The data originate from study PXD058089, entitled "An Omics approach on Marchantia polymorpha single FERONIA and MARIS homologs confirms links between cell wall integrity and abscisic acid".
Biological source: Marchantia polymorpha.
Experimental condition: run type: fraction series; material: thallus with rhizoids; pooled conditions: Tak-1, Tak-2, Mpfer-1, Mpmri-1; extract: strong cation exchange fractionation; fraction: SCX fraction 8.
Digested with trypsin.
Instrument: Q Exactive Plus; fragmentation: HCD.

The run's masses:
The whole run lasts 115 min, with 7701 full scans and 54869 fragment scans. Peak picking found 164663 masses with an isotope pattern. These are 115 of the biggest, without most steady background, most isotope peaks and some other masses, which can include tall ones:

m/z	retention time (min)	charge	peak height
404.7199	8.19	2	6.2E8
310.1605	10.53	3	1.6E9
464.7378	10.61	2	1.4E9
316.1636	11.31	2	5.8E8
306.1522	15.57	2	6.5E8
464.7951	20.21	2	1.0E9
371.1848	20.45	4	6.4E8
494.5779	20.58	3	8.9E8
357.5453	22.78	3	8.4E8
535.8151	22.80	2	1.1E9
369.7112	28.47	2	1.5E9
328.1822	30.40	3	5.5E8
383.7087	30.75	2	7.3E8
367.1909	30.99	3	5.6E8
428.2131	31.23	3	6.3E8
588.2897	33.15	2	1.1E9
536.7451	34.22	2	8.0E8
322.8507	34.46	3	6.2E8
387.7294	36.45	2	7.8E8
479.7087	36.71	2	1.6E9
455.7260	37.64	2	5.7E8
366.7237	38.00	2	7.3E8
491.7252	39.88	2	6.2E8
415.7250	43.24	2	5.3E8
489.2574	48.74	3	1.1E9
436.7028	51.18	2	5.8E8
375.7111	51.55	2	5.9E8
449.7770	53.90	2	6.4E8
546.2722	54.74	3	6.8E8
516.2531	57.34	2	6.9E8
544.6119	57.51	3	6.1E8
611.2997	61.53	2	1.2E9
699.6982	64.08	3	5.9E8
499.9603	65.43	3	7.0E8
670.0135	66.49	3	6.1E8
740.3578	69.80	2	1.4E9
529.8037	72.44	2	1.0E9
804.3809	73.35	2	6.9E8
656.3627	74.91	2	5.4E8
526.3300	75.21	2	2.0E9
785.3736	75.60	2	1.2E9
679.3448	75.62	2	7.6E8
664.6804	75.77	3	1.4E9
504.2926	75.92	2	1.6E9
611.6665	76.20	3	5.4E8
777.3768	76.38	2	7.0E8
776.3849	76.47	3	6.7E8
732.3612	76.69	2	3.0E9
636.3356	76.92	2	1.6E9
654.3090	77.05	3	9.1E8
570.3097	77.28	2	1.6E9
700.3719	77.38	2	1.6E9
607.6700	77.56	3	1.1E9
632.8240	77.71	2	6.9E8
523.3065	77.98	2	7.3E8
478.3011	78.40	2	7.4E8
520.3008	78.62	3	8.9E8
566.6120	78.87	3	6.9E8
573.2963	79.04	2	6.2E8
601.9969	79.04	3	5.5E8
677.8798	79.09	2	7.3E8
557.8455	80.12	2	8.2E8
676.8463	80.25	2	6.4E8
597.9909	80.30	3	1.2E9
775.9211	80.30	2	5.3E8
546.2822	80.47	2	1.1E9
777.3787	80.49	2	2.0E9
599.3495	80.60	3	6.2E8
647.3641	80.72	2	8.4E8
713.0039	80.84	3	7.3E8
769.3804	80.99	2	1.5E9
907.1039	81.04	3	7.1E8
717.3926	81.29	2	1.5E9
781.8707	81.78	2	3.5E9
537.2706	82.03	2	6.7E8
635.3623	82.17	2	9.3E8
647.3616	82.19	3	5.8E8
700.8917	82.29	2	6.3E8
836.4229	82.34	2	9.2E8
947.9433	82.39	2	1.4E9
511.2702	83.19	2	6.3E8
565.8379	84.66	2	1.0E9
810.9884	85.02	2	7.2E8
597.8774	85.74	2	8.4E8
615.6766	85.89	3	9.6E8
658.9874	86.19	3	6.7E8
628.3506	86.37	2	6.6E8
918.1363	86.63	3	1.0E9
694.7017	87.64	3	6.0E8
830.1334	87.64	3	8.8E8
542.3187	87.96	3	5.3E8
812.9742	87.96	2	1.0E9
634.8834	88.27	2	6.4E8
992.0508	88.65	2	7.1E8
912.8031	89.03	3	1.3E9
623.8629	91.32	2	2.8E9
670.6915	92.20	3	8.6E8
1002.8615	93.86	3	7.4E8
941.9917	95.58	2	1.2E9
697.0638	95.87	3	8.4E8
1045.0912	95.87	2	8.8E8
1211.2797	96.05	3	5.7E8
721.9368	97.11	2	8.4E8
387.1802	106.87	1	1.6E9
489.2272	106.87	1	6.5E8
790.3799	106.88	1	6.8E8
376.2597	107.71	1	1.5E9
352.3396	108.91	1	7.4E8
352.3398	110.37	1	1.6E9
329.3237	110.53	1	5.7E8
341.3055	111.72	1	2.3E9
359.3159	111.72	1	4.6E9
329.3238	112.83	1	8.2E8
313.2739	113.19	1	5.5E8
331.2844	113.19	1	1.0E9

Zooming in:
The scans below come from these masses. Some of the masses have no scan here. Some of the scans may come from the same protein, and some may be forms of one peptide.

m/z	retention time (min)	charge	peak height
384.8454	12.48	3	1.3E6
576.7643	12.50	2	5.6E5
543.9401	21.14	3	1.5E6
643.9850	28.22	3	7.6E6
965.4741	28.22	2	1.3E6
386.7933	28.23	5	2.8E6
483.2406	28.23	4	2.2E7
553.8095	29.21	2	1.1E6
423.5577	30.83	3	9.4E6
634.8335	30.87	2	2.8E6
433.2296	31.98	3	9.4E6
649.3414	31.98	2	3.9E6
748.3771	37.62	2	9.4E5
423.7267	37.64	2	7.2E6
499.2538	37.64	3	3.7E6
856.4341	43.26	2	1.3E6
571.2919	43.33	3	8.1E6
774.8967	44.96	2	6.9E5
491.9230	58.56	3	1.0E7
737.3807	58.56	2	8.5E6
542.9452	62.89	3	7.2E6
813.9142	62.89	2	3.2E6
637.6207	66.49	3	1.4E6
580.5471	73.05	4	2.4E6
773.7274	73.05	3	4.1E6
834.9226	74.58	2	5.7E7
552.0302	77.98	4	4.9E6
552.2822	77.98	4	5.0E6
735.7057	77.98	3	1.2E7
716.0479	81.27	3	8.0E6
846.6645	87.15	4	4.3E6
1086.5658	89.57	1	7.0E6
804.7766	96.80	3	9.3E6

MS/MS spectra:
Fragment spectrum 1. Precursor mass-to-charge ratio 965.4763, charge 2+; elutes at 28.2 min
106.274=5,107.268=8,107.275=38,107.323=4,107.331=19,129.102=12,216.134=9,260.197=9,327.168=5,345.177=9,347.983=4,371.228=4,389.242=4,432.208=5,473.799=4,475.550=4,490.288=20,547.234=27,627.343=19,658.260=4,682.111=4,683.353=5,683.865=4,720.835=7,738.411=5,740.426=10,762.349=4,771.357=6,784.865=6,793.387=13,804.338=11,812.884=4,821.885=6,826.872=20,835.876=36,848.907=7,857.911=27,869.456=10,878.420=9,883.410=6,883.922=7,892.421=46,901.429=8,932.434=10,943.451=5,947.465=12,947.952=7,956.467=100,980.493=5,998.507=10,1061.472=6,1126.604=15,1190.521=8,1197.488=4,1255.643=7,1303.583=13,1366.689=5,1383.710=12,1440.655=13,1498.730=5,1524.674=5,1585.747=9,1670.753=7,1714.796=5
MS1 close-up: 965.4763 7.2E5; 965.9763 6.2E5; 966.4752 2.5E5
Peak identities: y1-H2O 129.10 | b2 216.13 | y2 260.20 | b3-H2O 327.17 | b3 345.18 | y3-H2O 371.23 | y3 389.24 | b4 432.21 | y4 490.29 | b5 547.23 | y5 627.34 | b6-NH3 658.26 | y11-H2O++ 683.35 | b12++ 720.84 | y6 740.43 | b13-H2O++ 762.35 | b13++ 771.36 | y13-NH3++ 784.87 | y13++ 793.39 | b7 804.34 | b14-H2O++ 826.87 | b14++ 835.88 | y14-H2O++ 848.91 | y14++ 857.91 | y7 869.46 | b15-H2O++ 883.41 | b15-NH3++ 883.92 | b15++ 892.42 | b8 932.43 | precursor-H2O++ 956.47 | y8-H2O 980.49 | y8 998.51 | b9 1061.47 | y9 1126.60 | b10 1190.52 | y10 1255.64 | b11 1303.58 | y11-NH3 1366.69 | y11 1383.71 | b12 1440.66 | y12 1498.73 | b13-NH3 1524.67 | y13 1585.75 | b14 1670.75 | y14 1714.80
Assignment: SKESDQEKEELHTELK 0.99

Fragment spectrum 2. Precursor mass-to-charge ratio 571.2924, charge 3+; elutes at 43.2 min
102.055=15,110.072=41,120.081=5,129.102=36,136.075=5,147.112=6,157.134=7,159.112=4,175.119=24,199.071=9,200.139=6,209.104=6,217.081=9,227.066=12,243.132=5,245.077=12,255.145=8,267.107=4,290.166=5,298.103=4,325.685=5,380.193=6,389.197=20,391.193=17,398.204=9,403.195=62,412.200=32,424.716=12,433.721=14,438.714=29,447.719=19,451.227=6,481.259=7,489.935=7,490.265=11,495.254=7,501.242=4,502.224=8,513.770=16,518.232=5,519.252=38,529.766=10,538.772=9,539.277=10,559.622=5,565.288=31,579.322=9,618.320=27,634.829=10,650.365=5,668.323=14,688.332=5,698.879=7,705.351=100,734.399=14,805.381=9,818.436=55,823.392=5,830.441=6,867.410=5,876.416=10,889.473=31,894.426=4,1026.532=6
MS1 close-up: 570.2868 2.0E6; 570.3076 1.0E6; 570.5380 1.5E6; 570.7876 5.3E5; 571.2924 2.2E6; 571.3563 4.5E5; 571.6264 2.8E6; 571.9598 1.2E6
Peak identities: a1 102.06 | imm(H) 110.07 | y1 175.12 | AK internal 200.14 | HA internal 209.10 | a2 217.08 | b2-H2O 227.07 | LE internal 243.13 | b2 245.08 | EH internal 267.11 | b3-H2O 298.10 | LEH internal 380.19 | y3 391.19 | b7-H2O++ 403.20 | b7++ 412.20 | b8-H2O++ 438.71 | b8++ 447.72 | LEHA internal 451.23 | y13+++ 489.94 | b9-H2O++ 495.25 | y4-H2O 501.24 | y4-NH3 502.22 | y9++ 513.77 | y4 519.25 | b10-H2O++ 538.77 | b5-H2O 539.28 | precursor-H2O+++ 565.29 | y5 618.32 | y11++ 634.83 | b6-H2O 668.32 | y6-NH3 688.33 | y12++ 698.88 | y6 705.35 | y13++ 734.40 | b7-H2O 805.38 | y7 818.44 | b7 823.39 | b8-H2O 876.42 | y8 889.47 | b8 894.43 | y9 1026.53
Assignment: EDAKLEHALSVQSER 0.99

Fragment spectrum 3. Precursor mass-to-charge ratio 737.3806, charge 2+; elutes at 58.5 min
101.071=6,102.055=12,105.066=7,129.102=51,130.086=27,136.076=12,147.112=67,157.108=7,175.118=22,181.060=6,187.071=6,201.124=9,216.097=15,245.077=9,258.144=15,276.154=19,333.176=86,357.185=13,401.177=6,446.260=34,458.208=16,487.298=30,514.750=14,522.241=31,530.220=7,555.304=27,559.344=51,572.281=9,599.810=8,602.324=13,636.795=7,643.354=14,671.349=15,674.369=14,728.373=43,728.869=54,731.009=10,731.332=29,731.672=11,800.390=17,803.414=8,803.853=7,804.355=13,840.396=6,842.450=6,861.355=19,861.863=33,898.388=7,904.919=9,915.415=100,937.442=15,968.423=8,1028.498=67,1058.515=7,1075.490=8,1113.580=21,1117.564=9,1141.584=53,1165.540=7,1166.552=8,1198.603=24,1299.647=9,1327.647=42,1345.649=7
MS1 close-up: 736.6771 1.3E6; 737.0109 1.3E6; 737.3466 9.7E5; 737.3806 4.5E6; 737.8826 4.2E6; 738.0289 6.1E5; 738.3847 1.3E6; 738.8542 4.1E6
Peak identities: imm(Q) 101.07 | imm(E) 102.06 | y1-H2O 129.10 | y1-NH3 130.09 | y1 147.11 | GE internal 187.07 | SQ internal 216.10 | ED internal 245.08 | y2-H2O 258.14 | y2 276.15 | y3 333.18 | b3 357.19 | y4 446.26 | b8++ 458.21 | b9++ 514.75 | y5 559.34 | b5 572.28 | b11++ 599.81 | a6 643.35 | b6 671.35 | y6 674.37 | precursor-H2O++ 728.37 | precursor-NH3++ 728.87 | b7 800.39 | y7 803.41 | b8-NH3 898.39 | b8 915.42 | b9 1028.50 | y10 1117.56 | b10 1141.58 | b11 1198.60 | y12-H2O 1299.65 | b12 1327.65
Assignment: RAESQVEDLLGEK 0.99
Likely also present: REDEERLDEVGYDDVGGVR [z=3] - y1 175.12 | b3 401.18 | y5 487.30 | b4 530.22 | y6 602.32 | y11 1165.54

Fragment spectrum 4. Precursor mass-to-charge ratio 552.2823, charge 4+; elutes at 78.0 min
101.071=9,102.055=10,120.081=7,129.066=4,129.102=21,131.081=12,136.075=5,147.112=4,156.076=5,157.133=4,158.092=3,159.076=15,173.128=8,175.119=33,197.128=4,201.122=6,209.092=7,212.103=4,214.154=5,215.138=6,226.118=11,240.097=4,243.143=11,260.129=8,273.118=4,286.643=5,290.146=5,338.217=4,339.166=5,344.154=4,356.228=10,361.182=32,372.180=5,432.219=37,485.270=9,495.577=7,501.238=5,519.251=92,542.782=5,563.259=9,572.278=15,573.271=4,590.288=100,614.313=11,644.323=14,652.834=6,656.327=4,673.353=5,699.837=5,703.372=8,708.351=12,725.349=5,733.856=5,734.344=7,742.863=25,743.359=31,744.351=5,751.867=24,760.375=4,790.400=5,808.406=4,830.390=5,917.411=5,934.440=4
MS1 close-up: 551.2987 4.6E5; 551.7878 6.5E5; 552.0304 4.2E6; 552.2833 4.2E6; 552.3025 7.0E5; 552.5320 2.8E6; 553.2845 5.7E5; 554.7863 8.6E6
Peak identities: imm(Q) 101.07 | imm(E) 102.06 | AS-CO internal 131.08 | y1-NH3 158.09 | AS internal 159.08 | SL-CO internal 173.13 | y1 175.12 | SL internal 201.12 | b2-NH3 226.12 | b2 243.14 | y5++ 260.13 | y2-NH3 273.12 | y6-H2O++ 286.64 | y2 290.15 | b3-H2O 338.22 | y3-NH3 344.15 | b3 356.23 | y3 361.18 | b6++ 372.18 | y4 432.22 | b4 485.27 | y5-H2O 501.24 | y5 519.25 | y6-H2O 572.28 | y6 590.29 | b5 614.31 | b11++ 644.32 | b12-NH3++ 699.84 | y7 703.37 | b12++ 708.35 | b6-H2O 725.35 | b13-H2O++ 742.86 | b6 743.36 | b13++ 751.87 | y8 790.40 | b14++ 808.41 | b7 830.39 | b8 917.41
Assignment: NKLEEESSKLEQSLASAADR isolated at M+1 0.95

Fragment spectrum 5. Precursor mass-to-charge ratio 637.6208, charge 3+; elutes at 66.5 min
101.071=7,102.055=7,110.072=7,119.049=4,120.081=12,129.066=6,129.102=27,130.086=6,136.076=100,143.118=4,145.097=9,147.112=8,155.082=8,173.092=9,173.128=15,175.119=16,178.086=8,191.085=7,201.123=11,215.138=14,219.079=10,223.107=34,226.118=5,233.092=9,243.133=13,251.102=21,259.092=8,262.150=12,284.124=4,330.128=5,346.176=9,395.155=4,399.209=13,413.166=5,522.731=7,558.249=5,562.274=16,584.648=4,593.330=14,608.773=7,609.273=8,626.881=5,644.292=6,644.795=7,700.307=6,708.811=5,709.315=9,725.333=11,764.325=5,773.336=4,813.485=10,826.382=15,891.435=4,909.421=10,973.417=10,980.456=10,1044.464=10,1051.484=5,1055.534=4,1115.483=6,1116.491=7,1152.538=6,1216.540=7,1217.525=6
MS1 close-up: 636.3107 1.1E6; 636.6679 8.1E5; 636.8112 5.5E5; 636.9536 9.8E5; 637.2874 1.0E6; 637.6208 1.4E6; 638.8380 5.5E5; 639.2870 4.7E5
Peak identities: imm(E) 102.06 | imm(H) 110.07 | imm(Y) 136.08 | AT-CO internal 145.10 | AT-H2O internal 155.08 | AT internal 173.09 | SL-CO internal 173.13 | y1 175.12 | AM[+15.9949]-CO internal 191.09 | SL internal 201.12 | LE-CO internal 215.14 | AM[+15.9949] internal 219.08 | a2 223.11 | b2-H2O 233.09 | LE internal 243.13 | b2 251.10 | EE internal 259.09 | y2 262.15 | EEA internal 330.13 | b3-H2O 346.18 | y3 399.21 | y8++ 522.73 | y9++ 558.25 | y4 562.27 | y10++ 608.77 | y10++ M+1 609.27 | y11++ 644.29 | y11++ M+1 644.80 | y12++ 708.81 | y12++ M+1 709.32 | y5 725.33 | y13-H2O++ 764.33 | y13++ 773.34 | y6 826.38 | y7-CH4SO 909.42 | y7 973.42 | y8-CH4SO 980.46 | y8 1044.46 | y9 1115.48 | y9 M+1 1116.49 | y10-CH4SO 1152.54 | y10 1216.54
Assignment: YSLEEATAAM[+15.9949]TYYHSR isolated at M+2 0.99

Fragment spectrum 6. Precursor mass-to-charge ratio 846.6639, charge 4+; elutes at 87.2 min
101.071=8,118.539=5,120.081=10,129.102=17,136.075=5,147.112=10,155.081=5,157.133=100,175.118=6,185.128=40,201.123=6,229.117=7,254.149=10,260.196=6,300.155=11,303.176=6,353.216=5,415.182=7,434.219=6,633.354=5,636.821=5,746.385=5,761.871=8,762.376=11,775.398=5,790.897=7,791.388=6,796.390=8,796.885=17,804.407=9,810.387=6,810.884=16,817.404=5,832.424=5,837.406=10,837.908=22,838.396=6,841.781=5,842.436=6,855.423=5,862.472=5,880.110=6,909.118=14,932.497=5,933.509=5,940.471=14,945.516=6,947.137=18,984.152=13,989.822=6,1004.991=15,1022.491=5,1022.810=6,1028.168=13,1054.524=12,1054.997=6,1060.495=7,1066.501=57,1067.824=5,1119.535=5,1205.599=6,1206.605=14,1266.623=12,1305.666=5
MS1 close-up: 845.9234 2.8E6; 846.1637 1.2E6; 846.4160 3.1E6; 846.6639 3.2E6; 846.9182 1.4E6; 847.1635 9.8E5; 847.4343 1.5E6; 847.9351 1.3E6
Peak identities: imm(Q) 101.07 | imm(F) 120.08 | y1-H2O 129.10 | y1 147.11 | a2 157.13 | b2 185.13 | LS internal 201.12 | LD internal 229.12 | y2 260.20 | b3 300.16 | b4 415.18 | y14++ 790.90 | y7 817.40 | y15++ 855.42 | y24+++ 880.11 | y25+++ 909.12 | y17++ 940.47 | y26+++ 947.14 | y27+++ 989.82 | y18++ 1004.99 | y28+++ 1028.17 | y19++ 1054.52 | y29+++ 1066.50 | y22++ 1205.60 | y11 1266.62
Assignment: ALDDQNSDLSSKVEGLENSLSSFKDENAQLK isolated at M+2 0.95

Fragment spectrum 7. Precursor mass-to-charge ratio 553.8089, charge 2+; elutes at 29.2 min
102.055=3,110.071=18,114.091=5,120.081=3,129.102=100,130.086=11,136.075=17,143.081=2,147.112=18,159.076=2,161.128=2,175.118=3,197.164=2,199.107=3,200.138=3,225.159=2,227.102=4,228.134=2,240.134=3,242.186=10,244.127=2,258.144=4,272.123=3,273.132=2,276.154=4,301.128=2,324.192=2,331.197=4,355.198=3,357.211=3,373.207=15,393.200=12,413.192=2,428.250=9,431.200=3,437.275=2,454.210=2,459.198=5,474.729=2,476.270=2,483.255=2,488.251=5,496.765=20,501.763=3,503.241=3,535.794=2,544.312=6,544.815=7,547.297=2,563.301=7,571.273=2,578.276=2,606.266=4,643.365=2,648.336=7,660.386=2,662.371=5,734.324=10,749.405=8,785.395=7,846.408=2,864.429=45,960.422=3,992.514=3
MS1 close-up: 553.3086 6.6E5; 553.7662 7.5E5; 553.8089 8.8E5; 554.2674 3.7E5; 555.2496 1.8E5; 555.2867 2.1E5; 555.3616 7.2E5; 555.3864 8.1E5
Peak identities: imm(E) 102.06 | y1-H2O 129.10 | y1-NH3 130.09 | y1 147.11 | b2-NH3 225.16 | b2 242.19 | y2-H2O 258.14 | y2 276.15 | b3 357.21 | y4 476.27 | y9-NH3++ 488.25 | y9++ 496.77 | y5 563.30 | y6 662.37 | y7 749.41 | y8 864.43 | y9 992.51
Assignment: LKDSVSSLEK isolated at M+1 0.99

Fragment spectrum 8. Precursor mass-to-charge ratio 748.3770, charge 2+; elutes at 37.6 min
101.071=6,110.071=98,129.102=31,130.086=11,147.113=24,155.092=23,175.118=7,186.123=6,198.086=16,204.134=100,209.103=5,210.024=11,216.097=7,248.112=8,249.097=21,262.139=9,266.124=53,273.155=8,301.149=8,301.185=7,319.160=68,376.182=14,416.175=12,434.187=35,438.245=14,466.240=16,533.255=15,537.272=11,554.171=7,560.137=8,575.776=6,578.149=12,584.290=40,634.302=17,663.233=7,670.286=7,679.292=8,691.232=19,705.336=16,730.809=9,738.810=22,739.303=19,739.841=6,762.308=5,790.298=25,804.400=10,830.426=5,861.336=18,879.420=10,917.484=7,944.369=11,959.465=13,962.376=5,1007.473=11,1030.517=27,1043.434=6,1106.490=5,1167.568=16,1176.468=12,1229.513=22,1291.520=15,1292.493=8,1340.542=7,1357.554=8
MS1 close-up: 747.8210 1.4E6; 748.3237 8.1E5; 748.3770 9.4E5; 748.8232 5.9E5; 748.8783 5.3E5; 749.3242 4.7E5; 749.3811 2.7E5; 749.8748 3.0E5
Peak identities: imm(Q) 101.07 | imm(H) 110.07 | y1-H2O 129.10 | y1-NH3 130.09 | y1 147.11 | b3-H2O 198.09 | b3 216.10 | y2 262.14 | y3 376.18 | a5 438.25 | b5 466.24 | b6 537.27 | y10-NH3++ 575.78 | y10++ 584.29 | y7 830.43 | b9 879.42 | y8 959.47 | b10 1007.47 | y9 1030.52 | y10 1167.57
Assignment: GSALHAENVQLNDK 0.99

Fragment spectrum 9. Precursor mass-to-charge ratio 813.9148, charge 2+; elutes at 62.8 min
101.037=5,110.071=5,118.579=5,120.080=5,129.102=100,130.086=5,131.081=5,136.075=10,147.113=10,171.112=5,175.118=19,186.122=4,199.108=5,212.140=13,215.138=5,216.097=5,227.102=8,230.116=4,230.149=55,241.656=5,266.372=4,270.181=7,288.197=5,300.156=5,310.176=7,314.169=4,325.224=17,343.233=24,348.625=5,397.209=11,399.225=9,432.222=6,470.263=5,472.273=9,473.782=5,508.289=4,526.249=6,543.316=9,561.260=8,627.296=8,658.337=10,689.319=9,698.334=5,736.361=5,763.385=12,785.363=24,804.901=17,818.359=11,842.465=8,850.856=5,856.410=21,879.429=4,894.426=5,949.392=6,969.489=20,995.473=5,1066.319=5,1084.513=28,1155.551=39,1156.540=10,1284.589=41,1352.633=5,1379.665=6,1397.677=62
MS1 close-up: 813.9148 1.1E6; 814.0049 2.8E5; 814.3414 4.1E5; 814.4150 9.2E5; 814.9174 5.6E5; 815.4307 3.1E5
Peak identities: y1-H2O 129.10 | y1-NH3 130.09 | imm(Y) 136.08 | y1 147.11 | b2-H2O 212.14 | b2 230.15 | ADL internal 300.16 | y2 310.18 | LEA internal 314.17 | b3-H2O 325.22 | b3 343.23 | y3 397.21 | b4 472.27 | y4 526.25 | b5 543.32 | y5 627.30 | b6 658.34 | y6 698.33 | y14++ 763.39 | y7 785.36 | precursor-H2O++ 804.90 | b8 842.47 | y8 856.41 | y9 969.49 | y10 1084.51 | y11 1155.55 | y12 1284.59 | y13-H2O 1379.67 | y13 1397.68
Assignment: TKLEADLASATESYK 0.99

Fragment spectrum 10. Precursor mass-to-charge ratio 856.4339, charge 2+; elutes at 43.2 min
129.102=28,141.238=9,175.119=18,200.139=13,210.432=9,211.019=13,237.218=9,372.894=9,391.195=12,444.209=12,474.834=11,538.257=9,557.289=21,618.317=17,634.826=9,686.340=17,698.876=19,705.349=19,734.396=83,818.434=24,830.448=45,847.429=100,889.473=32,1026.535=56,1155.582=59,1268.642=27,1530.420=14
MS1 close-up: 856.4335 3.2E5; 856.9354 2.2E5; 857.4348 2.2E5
The same neutral mass as scan 2, at another charge and at about the same time. Shared peaks include scan 2's y5, y6, y7, y8, y9, y11++, y12++ and y13++.
Peak identities: y1 175.12 | AK internal 200.14 | y3 391.20 | b4 444.21 | b5 557.29 | y5 618.32 | y11++ 634.83 | b6 686.34 | y12++ 698.88 | y6 705.35 | y13++ 734.40 | y7 818.43 | precursor-H2O++ 847.43 | y8 889.47 | y9 1026.54 | y10 1155.58 | y11 1268.64
Assignment: EDAKLEHALSVQSER 0.99

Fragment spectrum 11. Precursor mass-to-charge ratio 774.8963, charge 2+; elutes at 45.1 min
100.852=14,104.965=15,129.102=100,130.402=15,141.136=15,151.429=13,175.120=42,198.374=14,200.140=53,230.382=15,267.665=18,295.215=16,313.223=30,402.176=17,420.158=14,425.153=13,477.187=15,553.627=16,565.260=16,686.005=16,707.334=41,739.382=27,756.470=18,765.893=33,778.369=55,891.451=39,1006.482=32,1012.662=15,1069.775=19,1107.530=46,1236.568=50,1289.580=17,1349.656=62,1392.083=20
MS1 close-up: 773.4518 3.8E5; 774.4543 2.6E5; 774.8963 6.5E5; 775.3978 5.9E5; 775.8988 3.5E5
Peak identities: y1 175.12 | b2 200.14 | b3-H2O 295.22 | b3 313.22 | y5 565.26 | y7 707.33 | y14++ 739.38 | precursor-H2O++ 765.89 | y8 778.37 | y9 891.45 | y10 1006.48 | y11 1107.53 | y12 1236.57 | y13 1349.66
Assignment: AKLETDLAAASESSR 0.99

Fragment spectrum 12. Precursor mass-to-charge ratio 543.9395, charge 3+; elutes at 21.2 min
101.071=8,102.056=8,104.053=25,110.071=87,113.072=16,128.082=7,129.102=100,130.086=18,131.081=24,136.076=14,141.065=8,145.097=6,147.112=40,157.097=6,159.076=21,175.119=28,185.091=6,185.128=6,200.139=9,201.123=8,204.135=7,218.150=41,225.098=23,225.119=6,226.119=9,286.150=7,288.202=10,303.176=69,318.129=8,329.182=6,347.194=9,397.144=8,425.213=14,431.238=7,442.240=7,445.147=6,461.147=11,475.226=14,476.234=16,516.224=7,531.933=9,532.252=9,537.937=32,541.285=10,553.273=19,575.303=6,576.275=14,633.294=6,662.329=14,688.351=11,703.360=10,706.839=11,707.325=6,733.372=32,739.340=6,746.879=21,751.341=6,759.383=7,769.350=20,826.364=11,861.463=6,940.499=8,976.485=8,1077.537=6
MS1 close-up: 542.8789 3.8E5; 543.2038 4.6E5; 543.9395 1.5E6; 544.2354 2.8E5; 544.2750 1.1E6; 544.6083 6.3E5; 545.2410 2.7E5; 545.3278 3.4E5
Peak identities: imm(Q) 101.07 | imm(E) 102.06 | imm(H) 110.07 | y1-H2O 129.10 | y1-NH3 130.09 | AS-CO internal 131.08 | AS-H2O internal 141.07 | y1 147.11 | AS internal 159.08 | y2-H2O 200.14 | y2-NH3 201.12 | y2 218.15 | b2 225.10 | y3-H2O 329.18 | y3 347.19 | b4 425.21 | y8++ 431.24 | y4 476.23 | precursor-H2O+++ 537.94 | b5 553.27 | y5 575.30 | y6 662.33 | y13++ 703.36 | b13++ 706.84 | y7 733.37 | y14++ 746.88 | b7-H2O 751.34 | b7 769.35 | y8 861.46 | y9 976.49 | y10 1077.54
Assignment: HSSLQTDKASVEEAK 0.99

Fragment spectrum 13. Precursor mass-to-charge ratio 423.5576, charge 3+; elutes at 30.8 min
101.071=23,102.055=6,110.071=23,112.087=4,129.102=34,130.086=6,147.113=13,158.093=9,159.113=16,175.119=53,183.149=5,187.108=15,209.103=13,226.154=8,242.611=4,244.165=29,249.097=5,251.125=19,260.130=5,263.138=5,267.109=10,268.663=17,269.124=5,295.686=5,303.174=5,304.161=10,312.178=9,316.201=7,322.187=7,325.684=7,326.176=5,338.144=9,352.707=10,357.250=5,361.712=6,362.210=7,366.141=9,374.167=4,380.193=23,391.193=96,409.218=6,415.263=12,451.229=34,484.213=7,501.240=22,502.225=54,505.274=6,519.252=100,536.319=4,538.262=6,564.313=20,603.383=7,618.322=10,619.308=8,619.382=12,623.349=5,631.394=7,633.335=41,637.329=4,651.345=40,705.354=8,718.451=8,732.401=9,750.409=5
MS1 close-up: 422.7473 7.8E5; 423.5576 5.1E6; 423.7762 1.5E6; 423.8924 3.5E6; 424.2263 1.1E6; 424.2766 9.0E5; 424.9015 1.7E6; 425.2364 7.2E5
Against scan 10, the neutral mass is about 443.20 Da lighter. Recurring here: that scan's y1, y3, y5 and y6.
Peak identities: imm(Q) 101.07 | imm(E) 102.06 | imm(H) 110.07 | imm(R-NH3) 112.09 | y1-NH3 158.09 | SV-CO internal 159.11 | y1 175.12 | SV internal 187.11 | HA internal 209.10 | EH-H2O internal 249.10 | y4-H2O++ 251.13 | y4++ 260.13 | EH internal 267.11 | y2 304.16 | HAL internal 322.19 | b6++ 326.18 | EHA internal 338.14 | y3-NH3 374.17 | b3 380.19 | y3 391.19 | HALS internal 409.22 | b4 451.23 | y4-H2O 501.24 | y4-NH3 502.23 | y4 519.25 | a5 536.32 | b5 564.31 | y5 618.32 | a6 623.35 | b6-H2O 633.34 | b6 651.35 | y6 705.35 | b7-H2O 732.40 | b7 750.41
Assignment: LEHALSVQSER 0.99
Likely also present: KVYVLPK [z=2] - y1 147.11 | y2 244.17 | y3 357.25 | b5 603.38 | y5 619.38 | y6 718.45

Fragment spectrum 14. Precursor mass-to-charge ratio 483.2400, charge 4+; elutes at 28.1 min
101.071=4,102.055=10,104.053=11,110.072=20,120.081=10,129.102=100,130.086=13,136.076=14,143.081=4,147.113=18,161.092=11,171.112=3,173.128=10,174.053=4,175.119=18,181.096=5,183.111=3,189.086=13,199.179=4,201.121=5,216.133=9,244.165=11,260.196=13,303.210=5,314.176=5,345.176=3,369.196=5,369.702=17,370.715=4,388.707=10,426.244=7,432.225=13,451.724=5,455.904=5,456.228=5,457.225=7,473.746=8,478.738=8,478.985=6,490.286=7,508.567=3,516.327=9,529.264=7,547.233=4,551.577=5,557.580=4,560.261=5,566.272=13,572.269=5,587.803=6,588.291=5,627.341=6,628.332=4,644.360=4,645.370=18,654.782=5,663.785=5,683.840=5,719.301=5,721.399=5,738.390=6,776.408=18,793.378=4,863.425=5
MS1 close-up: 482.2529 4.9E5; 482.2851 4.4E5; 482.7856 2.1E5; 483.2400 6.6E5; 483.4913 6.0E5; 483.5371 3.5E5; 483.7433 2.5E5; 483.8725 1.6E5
Same neutral mass as scan 1, at another charge and at about the same time. Recurring here: that scan's b2, b3, b5, y2, y4, y5 and y13++.
Peak identities: imm(Q) 101.07 | imm(E) 102.06 | imm(H) 110.07 | y1-H2O 129.10 | y1-NH3 130.09 | y1 147.11 | b2 216.13 | y2 260.20 | y5++ 314.18 | b3 345.18 | y6++ 370.72 | precursor-H2O++++ 478.74 | precursor-NH3++++ 478.99 | y4 490.29 | y13+++ 529.26 | b5 547.23 | b14+++ 557.58 | y14+++ 572.27 | y5 627.34 | y10++ 628.33 | y11-NH3++ 683.84 | y13++ 793.38
Assignment: SKESDQEKEELHTELK 0.99

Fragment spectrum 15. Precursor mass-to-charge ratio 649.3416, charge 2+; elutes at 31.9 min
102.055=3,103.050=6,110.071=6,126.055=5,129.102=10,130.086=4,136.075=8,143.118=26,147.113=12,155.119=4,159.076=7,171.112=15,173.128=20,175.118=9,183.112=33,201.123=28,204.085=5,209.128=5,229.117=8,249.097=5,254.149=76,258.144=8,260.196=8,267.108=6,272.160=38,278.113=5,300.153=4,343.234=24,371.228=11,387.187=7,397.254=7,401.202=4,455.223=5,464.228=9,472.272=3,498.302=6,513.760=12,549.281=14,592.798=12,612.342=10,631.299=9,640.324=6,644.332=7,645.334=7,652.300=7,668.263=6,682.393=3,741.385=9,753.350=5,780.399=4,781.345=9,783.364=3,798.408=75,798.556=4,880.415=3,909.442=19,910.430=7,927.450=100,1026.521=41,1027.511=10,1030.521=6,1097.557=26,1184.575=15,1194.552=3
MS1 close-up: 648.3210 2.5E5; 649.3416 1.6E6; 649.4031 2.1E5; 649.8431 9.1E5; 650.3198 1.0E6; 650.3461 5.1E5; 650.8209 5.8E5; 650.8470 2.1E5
Peak identities: imm(E) 102.06 | imm(H) 110.07 | y1-H2O 129.10 | y1-NH3 130.09 | AV-CO internal 143.12 | y1 147.11 | SA internal 159.08 | AV internal 171.11 | a2 173.13 | b2-H2O 183.11 | b2 201.12 | VE internal 229.12 | b3-H2O 254.15 | SAV internal 258.14 | y2 260.20 | b3 272.16 | AVE internal 300.15 | a4 343.23 | b4 371.23 | SAVE internal 387.19 | y3 397.25 | y8-H2O++ 455.22 | y8++ 464.23 | y4 498.30 | y9++ 513.76 | y10++ 549.28 | y11++ 592.80 | y5 612.34 | y6 741.39 | y7-H2O 780.40 | y7 798.41 | y8-H2O 909.44 | y8-NH3 910.43 | y8 927.45 | y9 1026.52 | y10 1097.56
Assignment: LSAVEGENTHLK 0.99

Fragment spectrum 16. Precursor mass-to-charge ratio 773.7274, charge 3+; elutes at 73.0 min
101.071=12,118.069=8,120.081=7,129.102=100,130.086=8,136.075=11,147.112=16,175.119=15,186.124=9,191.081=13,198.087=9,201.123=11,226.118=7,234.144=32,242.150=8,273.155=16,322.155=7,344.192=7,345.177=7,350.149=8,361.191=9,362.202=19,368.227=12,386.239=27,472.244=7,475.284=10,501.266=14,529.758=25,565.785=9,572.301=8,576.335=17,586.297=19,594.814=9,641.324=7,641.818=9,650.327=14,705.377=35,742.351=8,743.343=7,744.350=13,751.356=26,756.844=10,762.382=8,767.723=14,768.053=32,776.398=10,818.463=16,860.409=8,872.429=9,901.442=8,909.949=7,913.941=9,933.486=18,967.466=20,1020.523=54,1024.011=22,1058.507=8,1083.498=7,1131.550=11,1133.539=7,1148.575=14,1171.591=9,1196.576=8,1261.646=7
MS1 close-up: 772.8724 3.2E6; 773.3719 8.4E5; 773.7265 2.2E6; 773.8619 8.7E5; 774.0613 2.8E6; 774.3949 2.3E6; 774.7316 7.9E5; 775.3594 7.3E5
Peak identities: imm(Q) 101.07 | y1-H2O 129.10 | y1-NH3 130.09 | y1 147.11 | GK internal 186.12 | y2 234.14 | LQ internal 242.15 | b3 273.16 | y3-H2O 344.19 | y3-NH3 345.18 | y3 362.20 | b4-H2O 368.23 | b4 386.24 | b9++ 472.24 | y4 475.28 | b5 501.27 | b10++ 529.76 | y10-H2O++ 565.79 | y5 576.34 | b11++ 586.30 | b12-H2O++ 641.32 | b12-NH3++ 641.82 | b12++ 650.33 | y6 705.38 | b14-H2O++ 742.35 | b7 744.35 | b14++ 751.36 | precursor-H2O+++ 767.72 | precursor-NH3+++ 768.05 | y7 818.46 | y16-NH3++ 901.44 | y16++ 909.95 | b17-H2O++ 913.94 | y8 933.49 | y17++ 967.47 | y9 1020.52 | y18++ 1024.01 | b10 1058.51 | y10-NH3 1131.55 | y10 1148.58 | b11 1171.59
Assignment: SGKLDQDKADLQSDIETLQSK 0.99

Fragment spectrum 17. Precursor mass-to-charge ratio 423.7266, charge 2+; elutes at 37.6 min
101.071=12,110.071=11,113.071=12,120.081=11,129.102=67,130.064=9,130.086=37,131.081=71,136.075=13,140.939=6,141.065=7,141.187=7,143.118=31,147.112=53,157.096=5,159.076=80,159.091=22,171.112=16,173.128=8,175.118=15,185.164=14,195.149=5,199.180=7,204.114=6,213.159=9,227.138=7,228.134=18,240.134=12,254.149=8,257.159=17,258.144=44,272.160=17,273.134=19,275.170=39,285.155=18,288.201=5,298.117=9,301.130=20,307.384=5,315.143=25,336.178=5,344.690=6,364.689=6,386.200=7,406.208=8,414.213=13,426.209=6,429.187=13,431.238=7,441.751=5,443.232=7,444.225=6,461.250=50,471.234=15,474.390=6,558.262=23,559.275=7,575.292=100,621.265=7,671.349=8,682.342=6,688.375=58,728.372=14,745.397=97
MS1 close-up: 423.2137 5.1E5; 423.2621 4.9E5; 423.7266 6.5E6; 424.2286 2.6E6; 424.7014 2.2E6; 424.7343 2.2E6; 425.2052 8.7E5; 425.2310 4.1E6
Peak identities: imm(Q) 101.07 | y1-H2O 129.10 | y1-NH3 130.09 | a2 131.08 | b2-H2O 141.07 | GL-CO internal 143.12 | y1 147.11 | b2 159.08 | imm(W) 159.09 | GL internal 171.11 | LN internal 228.13 | b3-H2O 254.15 | y2-H2O 257.16 | y2-NH3 258.14 | b3 272.16 | NW-CO internal 273.13 | y2 275.17 | GLN internal 285.16 | NW internal 301.13 | WQ internal 315.14 | y5-NH3++ 336.18 | y5++ 344.69 | y6-NH3++ 364.69 | b4 386.20 | LNW internal 414.21 | NWQ internal 429.19 | y3-NH3 444.23 | y3 461.25 | GLNW internal 471.23 | y4-NH3 558.26 | y4 575.29 | y5-NH3 671.35 | y5 688.38 | y6-NH3 728.37 | y6 745.40
Assignment: TGLNWQK 0.99

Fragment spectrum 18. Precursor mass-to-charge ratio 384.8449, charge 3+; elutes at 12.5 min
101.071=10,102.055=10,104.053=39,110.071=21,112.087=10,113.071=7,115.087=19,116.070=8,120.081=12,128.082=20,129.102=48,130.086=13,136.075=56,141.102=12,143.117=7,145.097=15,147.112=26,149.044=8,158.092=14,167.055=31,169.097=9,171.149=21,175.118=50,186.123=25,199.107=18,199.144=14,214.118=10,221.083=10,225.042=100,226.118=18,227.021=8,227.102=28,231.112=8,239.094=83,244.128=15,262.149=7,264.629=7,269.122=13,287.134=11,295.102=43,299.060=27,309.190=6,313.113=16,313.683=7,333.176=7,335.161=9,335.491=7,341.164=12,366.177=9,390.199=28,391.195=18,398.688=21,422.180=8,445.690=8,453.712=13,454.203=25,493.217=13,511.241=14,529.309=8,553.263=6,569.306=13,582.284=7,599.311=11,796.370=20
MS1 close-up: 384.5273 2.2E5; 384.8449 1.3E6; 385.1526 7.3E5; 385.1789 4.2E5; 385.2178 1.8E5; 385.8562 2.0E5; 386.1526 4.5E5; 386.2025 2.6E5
Peak identities: imm(Q) 101.07 | imm(M) 104.05 | imm(H) 110.07 | imm(R-NH3) 112.09 | y1-NH3 158.09 | y1 175.12 | y4++ 264.63 | GPN internal 269.12 | y9+++ 341.16 | y3 391.20 | y7++ 398.69 | y8-H2O++ 453.71 | y8-NH3++ 454.20 | b5-H2O 493.22 | b5 511.24 | y7 796.37
Assignment: MPQGPNHTDR 0.99
Likely also present: KLQNDYGGEK [z=3] - y1 147.11 | y3 333.18 | y4 390.20 | y5 553.26 | b5 599.31

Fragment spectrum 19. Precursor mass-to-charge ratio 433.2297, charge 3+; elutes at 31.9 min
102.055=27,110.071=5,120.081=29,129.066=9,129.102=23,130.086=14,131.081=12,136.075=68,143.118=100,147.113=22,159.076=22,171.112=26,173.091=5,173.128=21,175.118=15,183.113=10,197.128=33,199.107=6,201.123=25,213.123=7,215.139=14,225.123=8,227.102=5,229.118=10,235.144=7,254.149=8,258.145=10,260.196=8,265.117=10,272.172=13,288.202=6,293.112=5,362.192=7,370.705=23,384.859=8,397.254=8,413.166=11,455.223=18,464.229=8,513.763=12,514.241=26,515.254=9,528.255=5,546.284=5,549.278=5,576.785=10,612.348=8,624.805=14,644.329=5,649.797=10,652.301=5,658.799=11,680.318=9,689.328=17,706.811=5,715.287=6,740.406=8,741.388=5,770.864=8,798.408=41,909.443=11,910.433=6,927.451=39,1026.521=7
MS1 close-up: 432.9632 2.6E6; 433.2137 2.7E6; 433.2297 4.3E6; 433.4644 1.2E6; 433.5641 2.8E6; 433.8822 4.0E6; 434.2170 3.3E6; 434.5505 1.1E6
The same neutral mass as scan 15, at another charge and at about the same time. Recurring here: scan 15's y5, y6, y7, y8, y8++, y9, y9++ and y10++.
Peak identities: imm(E) 102.06 | imm(H) 110.07 | y1-H2O 129.10 | y1-NH3 130.09 | y1 147.11 | a2 173.13 | b2-H2O 183.11 | b2 201.12 | b3-H2O 254.15 | SAV internal 258.15 | y2 260.20 | y6-H2O++ 362.19 | y3 397.25 | y8-H2O++ 455.22 | y8++ 464.23 | y9++ 513.76 | y10++ 549.28 | y5 612.35 | y6 741.39 | y7 798.41 | y8-H2O 909.44 | y8 927.45 | y9 1026.52
Assignment: LSAVEGENTHLK 0.99

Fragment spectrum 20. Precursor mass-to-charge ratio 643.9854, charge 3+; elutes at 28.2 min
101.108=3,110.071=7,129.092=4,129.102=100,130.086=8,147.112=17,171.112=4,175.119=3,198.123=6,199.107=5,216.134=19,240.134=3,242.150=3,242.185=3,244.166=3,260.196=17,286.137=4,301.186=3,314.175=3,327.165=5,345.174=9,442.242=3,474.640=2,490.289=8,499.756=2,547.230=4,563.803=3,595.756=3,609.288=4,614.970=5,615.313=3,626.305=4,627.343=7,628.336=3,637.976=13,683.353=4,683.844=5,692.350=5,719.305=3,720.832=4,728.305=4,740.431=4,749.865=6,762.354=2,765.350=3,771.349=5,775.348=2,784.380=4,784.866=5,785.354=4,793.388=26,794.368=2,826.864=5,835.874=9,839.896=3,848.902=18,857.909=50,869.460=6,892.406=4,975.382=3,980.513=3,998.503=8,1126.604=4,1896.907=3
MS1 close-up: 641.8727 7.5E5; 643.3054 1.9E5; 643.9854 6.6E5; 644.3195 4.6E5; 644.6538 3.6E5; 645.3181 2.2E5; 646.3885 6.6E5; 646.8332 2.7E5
Same neutral mass as scan 14, in a different charge state and at about the same time. Recurring here: scan 14's b5, y1, y2, y4, y5, y5++, y10++ and y13++.
Peak identities: imm(K) 101.11 | imm(H) 110.07 | y1-H2O 129.10 | y1-NH3 130.09 | y1 147.11 | b2-H2O 198.12 | b2-NH3 199.11 | b2 216.13 | y2-H2O 242.19 | y2 260.20 | y5++ 314.18 | b3-H2O 327.17 | b3 345.17 | y4 490.29 | y8++ 499.76 | b5 547.23 | y9++ 563.80 | b10++ 595.76 | y15+++ 614.97 | y5 627.34 | y10++ 628.34 | precursor-H2O+++ 637.98 | y11-H2O++ 683.35 | y11-NH3++ 683.84 | y11++ 692.35 | b12++ 720.83 | y6 740.43 | y12++ 749.87 | b13-H2O++ 762.35 | b13++ 771.35 | y13-H2O++ 784.38 | y13-NH3++ 784.87 | y13++ 793.39 | b14-H2O++ 826.86 | b14++ 835.87 | y14-H2O++ 848.90 | y14++ 857.91 | y7 869.46 | b15++ 892.41 | y8-H2O 980.51 | y8 998.50 | y9 1126.60
Assignment: SKESDQEKEELHTELK 0.99

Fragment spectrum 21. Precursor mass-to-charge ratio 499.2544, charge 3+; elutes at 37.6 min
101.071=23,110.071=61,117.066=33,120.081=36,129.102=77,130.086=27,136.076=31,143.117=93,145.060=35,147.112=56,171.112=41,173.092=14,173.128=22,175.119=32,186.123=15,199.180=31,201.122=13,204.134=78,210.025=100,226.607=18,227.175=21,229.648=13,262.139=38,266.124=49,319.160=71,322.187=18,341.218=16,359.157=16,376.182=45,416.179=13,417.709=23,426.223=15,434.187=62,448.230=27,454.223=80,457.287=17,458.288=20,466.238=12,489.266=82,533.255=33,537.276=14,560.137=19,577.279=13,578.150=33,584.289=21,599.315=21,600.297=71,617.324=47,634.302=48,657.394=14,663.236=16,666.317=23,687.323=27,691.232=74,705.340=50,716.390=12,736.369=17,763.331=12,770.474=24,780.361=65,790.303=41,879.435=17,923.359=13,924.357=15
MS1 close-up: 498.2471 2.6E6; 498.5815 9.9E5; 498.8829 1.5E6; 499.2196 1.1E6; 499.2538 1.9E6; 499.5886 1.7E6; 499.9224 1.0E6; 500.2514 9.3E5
Same neutral mass as scan 8, at another charge and at about the same time. The peaks in common include that scan's b5, b6, b9, y1, y2, y3 and y10++.
Peak identities: imm(Q) 101.07 | imm(H) 110.07 | a2 117.07 | y1-H2O 129.10 | y1-NH3 130.09 | b2 145.06 | y1 147.11 | y2 262.14 | ALH internal 322.19 | VQL internal 341.22 | y3-NH3 359.16 | y3 376.18 | b5-H2O 448.23 | b5 466.24 | y4 489.27 | b6 537.28 | y10++ 584.29 | y5-H2O 599.32 | y5-NH3 600.30 | y5 617.32 | b7 666.32 | y6 716.39 | b8-NH3 763.33 | b8 780.36 | b9 879.44
Assignment: GSALHAENVQLNDK 0.99

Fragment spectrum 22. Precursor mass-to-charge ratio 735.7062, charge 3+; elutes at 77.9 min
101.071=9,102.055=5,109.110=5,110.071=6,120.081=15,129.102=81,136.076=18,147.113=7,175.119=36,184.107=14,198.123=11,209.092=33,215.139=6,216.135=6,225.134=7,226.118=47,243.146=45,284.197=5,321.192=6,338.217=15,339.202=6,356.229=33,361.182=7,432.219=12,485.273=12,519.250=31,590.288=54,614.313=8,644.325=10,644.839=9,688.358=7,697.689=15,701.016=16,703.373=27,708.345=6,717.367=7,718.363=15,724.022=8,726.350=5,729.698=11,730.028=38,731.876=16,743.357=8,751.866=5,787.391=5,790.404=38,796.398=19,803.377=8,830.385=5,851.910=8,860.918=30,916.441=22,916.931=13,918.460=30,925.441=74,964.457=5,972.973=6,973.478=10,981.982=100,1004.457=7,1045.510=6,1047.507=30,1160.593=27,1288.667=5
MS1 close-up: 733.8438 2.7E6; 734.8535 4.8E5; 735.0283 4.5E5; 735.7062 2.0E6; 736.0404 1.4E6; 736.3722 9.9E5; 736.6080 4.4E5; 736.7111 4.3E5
Peak identities: imm(Q) 101.07 | imm(E) 102.06 | y1 175.12 | SK-H2O internal 198.12 | SK internal 216.14 | b2-H2O 225.13 | b2-NH3 226.12 | b2 243.15 | b3-H2O 338.22 | b3-NH3 339.20 | b3 356.23 | y3 361.18 | y4 432.22 | b4 485.27 | y5 519.25 | y6 590.29 | b5 614.31 | b11++ 644.33 | y12++ 644.84 | y13++ 688.36 | y19+++ 697.69 | y7 703.37 | b12++ 708.35 | precursor-H2O+++ 729.70 | precursor-NH3+++ 730.03 | y14++ 731.88 | b6 743.36 | b13++ 751.87 | y15-H2O++ 787.39 | y8 790.40 | y15++ 796.40 | b7 830.39 | y16-H2O++ 851.91 | y16++ 860.92 | y17-H2O++ 916.44 | y17-NH3++ 916.93 | y9 918.46 | y17++ 925.44 | y18-H2O++ 972.97 | y18-NH3++ 973.48 | y18++ 981.98 | b9 1045.51 | y10 1047.51 | y11 1160.59
Assignment: NKLEEESSKLEQSLASAADR 0.99

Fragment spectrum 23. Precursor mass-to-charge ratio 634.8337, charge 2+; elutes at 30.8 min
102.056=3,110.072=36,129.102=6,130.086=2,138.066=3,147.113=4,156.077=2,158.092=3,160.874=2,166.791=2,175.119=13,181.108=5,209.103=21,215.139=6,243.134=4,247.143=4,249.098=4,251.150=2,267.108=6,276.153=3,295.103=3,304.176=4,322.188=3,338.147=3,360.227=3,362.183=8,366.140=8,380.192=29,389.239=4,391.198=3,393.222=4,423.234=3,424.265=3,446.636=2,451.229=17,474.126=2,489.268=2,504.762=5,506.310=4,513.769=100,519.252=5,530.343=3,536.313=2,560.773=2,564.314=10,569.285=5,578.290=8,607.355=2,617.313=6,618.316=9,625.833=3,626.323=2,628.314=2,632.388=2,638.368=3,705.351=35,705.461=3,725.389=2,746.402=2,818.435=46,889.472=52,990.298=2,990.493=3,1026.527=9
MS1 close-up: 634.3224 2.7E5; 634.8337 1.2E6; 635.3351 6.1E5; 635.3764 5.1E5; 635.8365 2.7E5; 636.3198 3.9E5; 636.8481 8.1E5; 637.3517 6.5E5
Same neutral mass as scan 13, at another charge and at about the same time. Recurring here: that scan's b3, b4, b5, y1, y3, y4, y5 and y6.
Peak identities: imm(E) 102.06 | imm(H) 110.07 | y1-NH3 158.09 | y1 175.12 | HA-CO internal 181.11 | HA internal 209.10 | a2 215.14 | b2 243.13 | EH-H2O internal 249.10 | EH internal 267.11 | HAL internal 322.19 | EHA internal 338.15 | b3-H2O 362.18 | b3 380.19 | y3 391.20 | a4 423.23 | b4 451.23 | y9-H2O++ 504.76 | y9++ 513.77 | y4 519.25 | b5 564.31 | y10-H2O++ 569.29 | y10++ 578.29 | y5 618.32 | precursor-H2O++ 625.83 | precursor-NH3++ 626.32 | y6 705.35 | y7 818.44 | y8 889.47 | y9 1026.53
Assignment: LEHALSVQSER 0.99

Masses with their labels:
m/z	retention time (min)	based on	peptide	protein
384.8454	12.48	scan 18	MPQGPNHTDR	C2 domain-containing protein (A0A176WS12)
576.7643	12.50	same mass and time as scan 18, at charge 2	MPQGPNHTDR	C2 domain-containing protein (A0A176WS12)
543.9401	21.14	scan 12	HSSLQTDKASVEEAK	C2 domain-containing protein (A0A176WS12)
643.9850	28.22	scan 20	SKESDQEKEELHTELK	C2 domain-containing protein (A0A176WS12)
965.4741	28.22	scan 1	SKESDQEKEELHTELK	C2 domain-containing protein (A0A176WS12)
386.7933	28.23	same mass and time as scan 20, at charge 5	SKESDQEKEELHTELK	C2 domain-containing protein (A0A176WS12)
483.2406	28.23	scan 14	SKESDQEKEELHTELK	C2 domain-containing protein (A0A176WS12)
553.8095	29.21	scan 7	LKDSVSSLEK isolated at M+1	C2 domain-containing protein (A0A176WS12)
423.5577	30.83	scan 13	LEHALSVQSER	C2 domain-containing protein (A0A176WS12)
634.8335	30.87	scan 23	LEHALSVQSER	C2 domain-containing protein (A0A176WS12)
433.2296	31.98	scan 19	LSAVEGENTHLK	C2 domain-containing protein (A0A176WS12)
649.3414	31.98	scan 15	LSAVEGENTHLK	C2 domain-containing protein (A0A176WS12)
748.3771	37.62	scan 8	GSALHAENVQLNDK	C2 domain-containing protein (A0A176WS12)
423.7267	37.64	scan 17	TGLNWQK	C2 domain-containing protein (A0A176WS12)
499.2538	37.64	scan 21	GSALHAENVQLNDK	C2 domain-containing protein (A0A176WS12)
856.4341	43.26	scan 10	EDAKLEHALSVQSER	C2 domain-containing protein (A0A176WS12)
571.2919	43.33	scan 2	EDAKLEHALSVQSER	C2 domain-containing protein (A0A176WS12)
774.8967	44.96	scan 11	AKLETDLAAASESSR	C2 domain-containing protein (A0A176WS12)
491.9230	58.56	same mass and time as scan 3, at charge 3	RAESQVEDLLGEK	C2 domain-containing protein (A0A176WS12)
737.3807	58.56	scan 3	RAESQVEDLLGEK	C2 domain-containing protein (A0A176WS12)
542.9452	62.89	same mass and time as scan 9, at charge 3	TKLEADLASATESYK	C2 domain-containing protein (A0A176WS12)
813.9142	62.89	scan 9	TKLEADLASATESYK	C2 domain-containing protein (A0A176WS12)
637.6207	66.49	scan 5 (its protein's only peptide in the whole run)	YSLEEATAAM[+15.9949]TYYHSR isolated at M+2	Small ribosomal subunit protein mS29 (A0AAF6APE1) (rests on one peptide)
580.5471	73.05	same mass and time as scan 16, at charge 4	SGKLDQDKADLQSDIETLQSK	C2 domain-containing protein (A0A176WS12)
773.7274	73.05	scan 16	SGKLDQDKADLQSDIETLQSK	C2 domain-containing protein (A0A176WS12)
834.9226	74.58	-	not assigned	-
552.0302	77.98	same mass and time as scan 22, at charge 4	NKLEEESSKLEQSLASAADR	C2 domain-containing protein (A0A176WS12)
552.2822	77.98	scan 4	NKLEEESSKLEQSLASAADR isolated at M+1	C2 domain-containing protein (A0A176WS12)
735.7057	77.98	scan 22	NKLEEESSKLEQSLASAADR	C2 domain-containing protein (A0A176WS12)
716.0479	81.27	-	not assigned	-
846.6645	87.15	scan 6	ALDDQNSDLSSKVEGLENSLSSFKDENAQLK isolated at M+2	C2 domain-containing protein (A0A176WS12)
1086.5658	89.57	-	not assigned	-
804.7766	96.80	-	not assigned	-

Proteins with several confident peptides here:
- Scans 1, 2, 3, 4, 6, 7, 8, 9, 10, 11, 12, 13, 14, 15, 16, 17, 18, 19, 20, 21, 22 and 23: 15 peptides of C2 domain-containing protein (AXG93_879s1070, A0A176WS12). These scans cover residues 549-563, 583-612, 674-689, 758-771, 800-832, 906-925, 928-958, 1017-1026, 1034-1048, 1075-1081, 1325-1337 and 1468-1477 of its 1505 residues.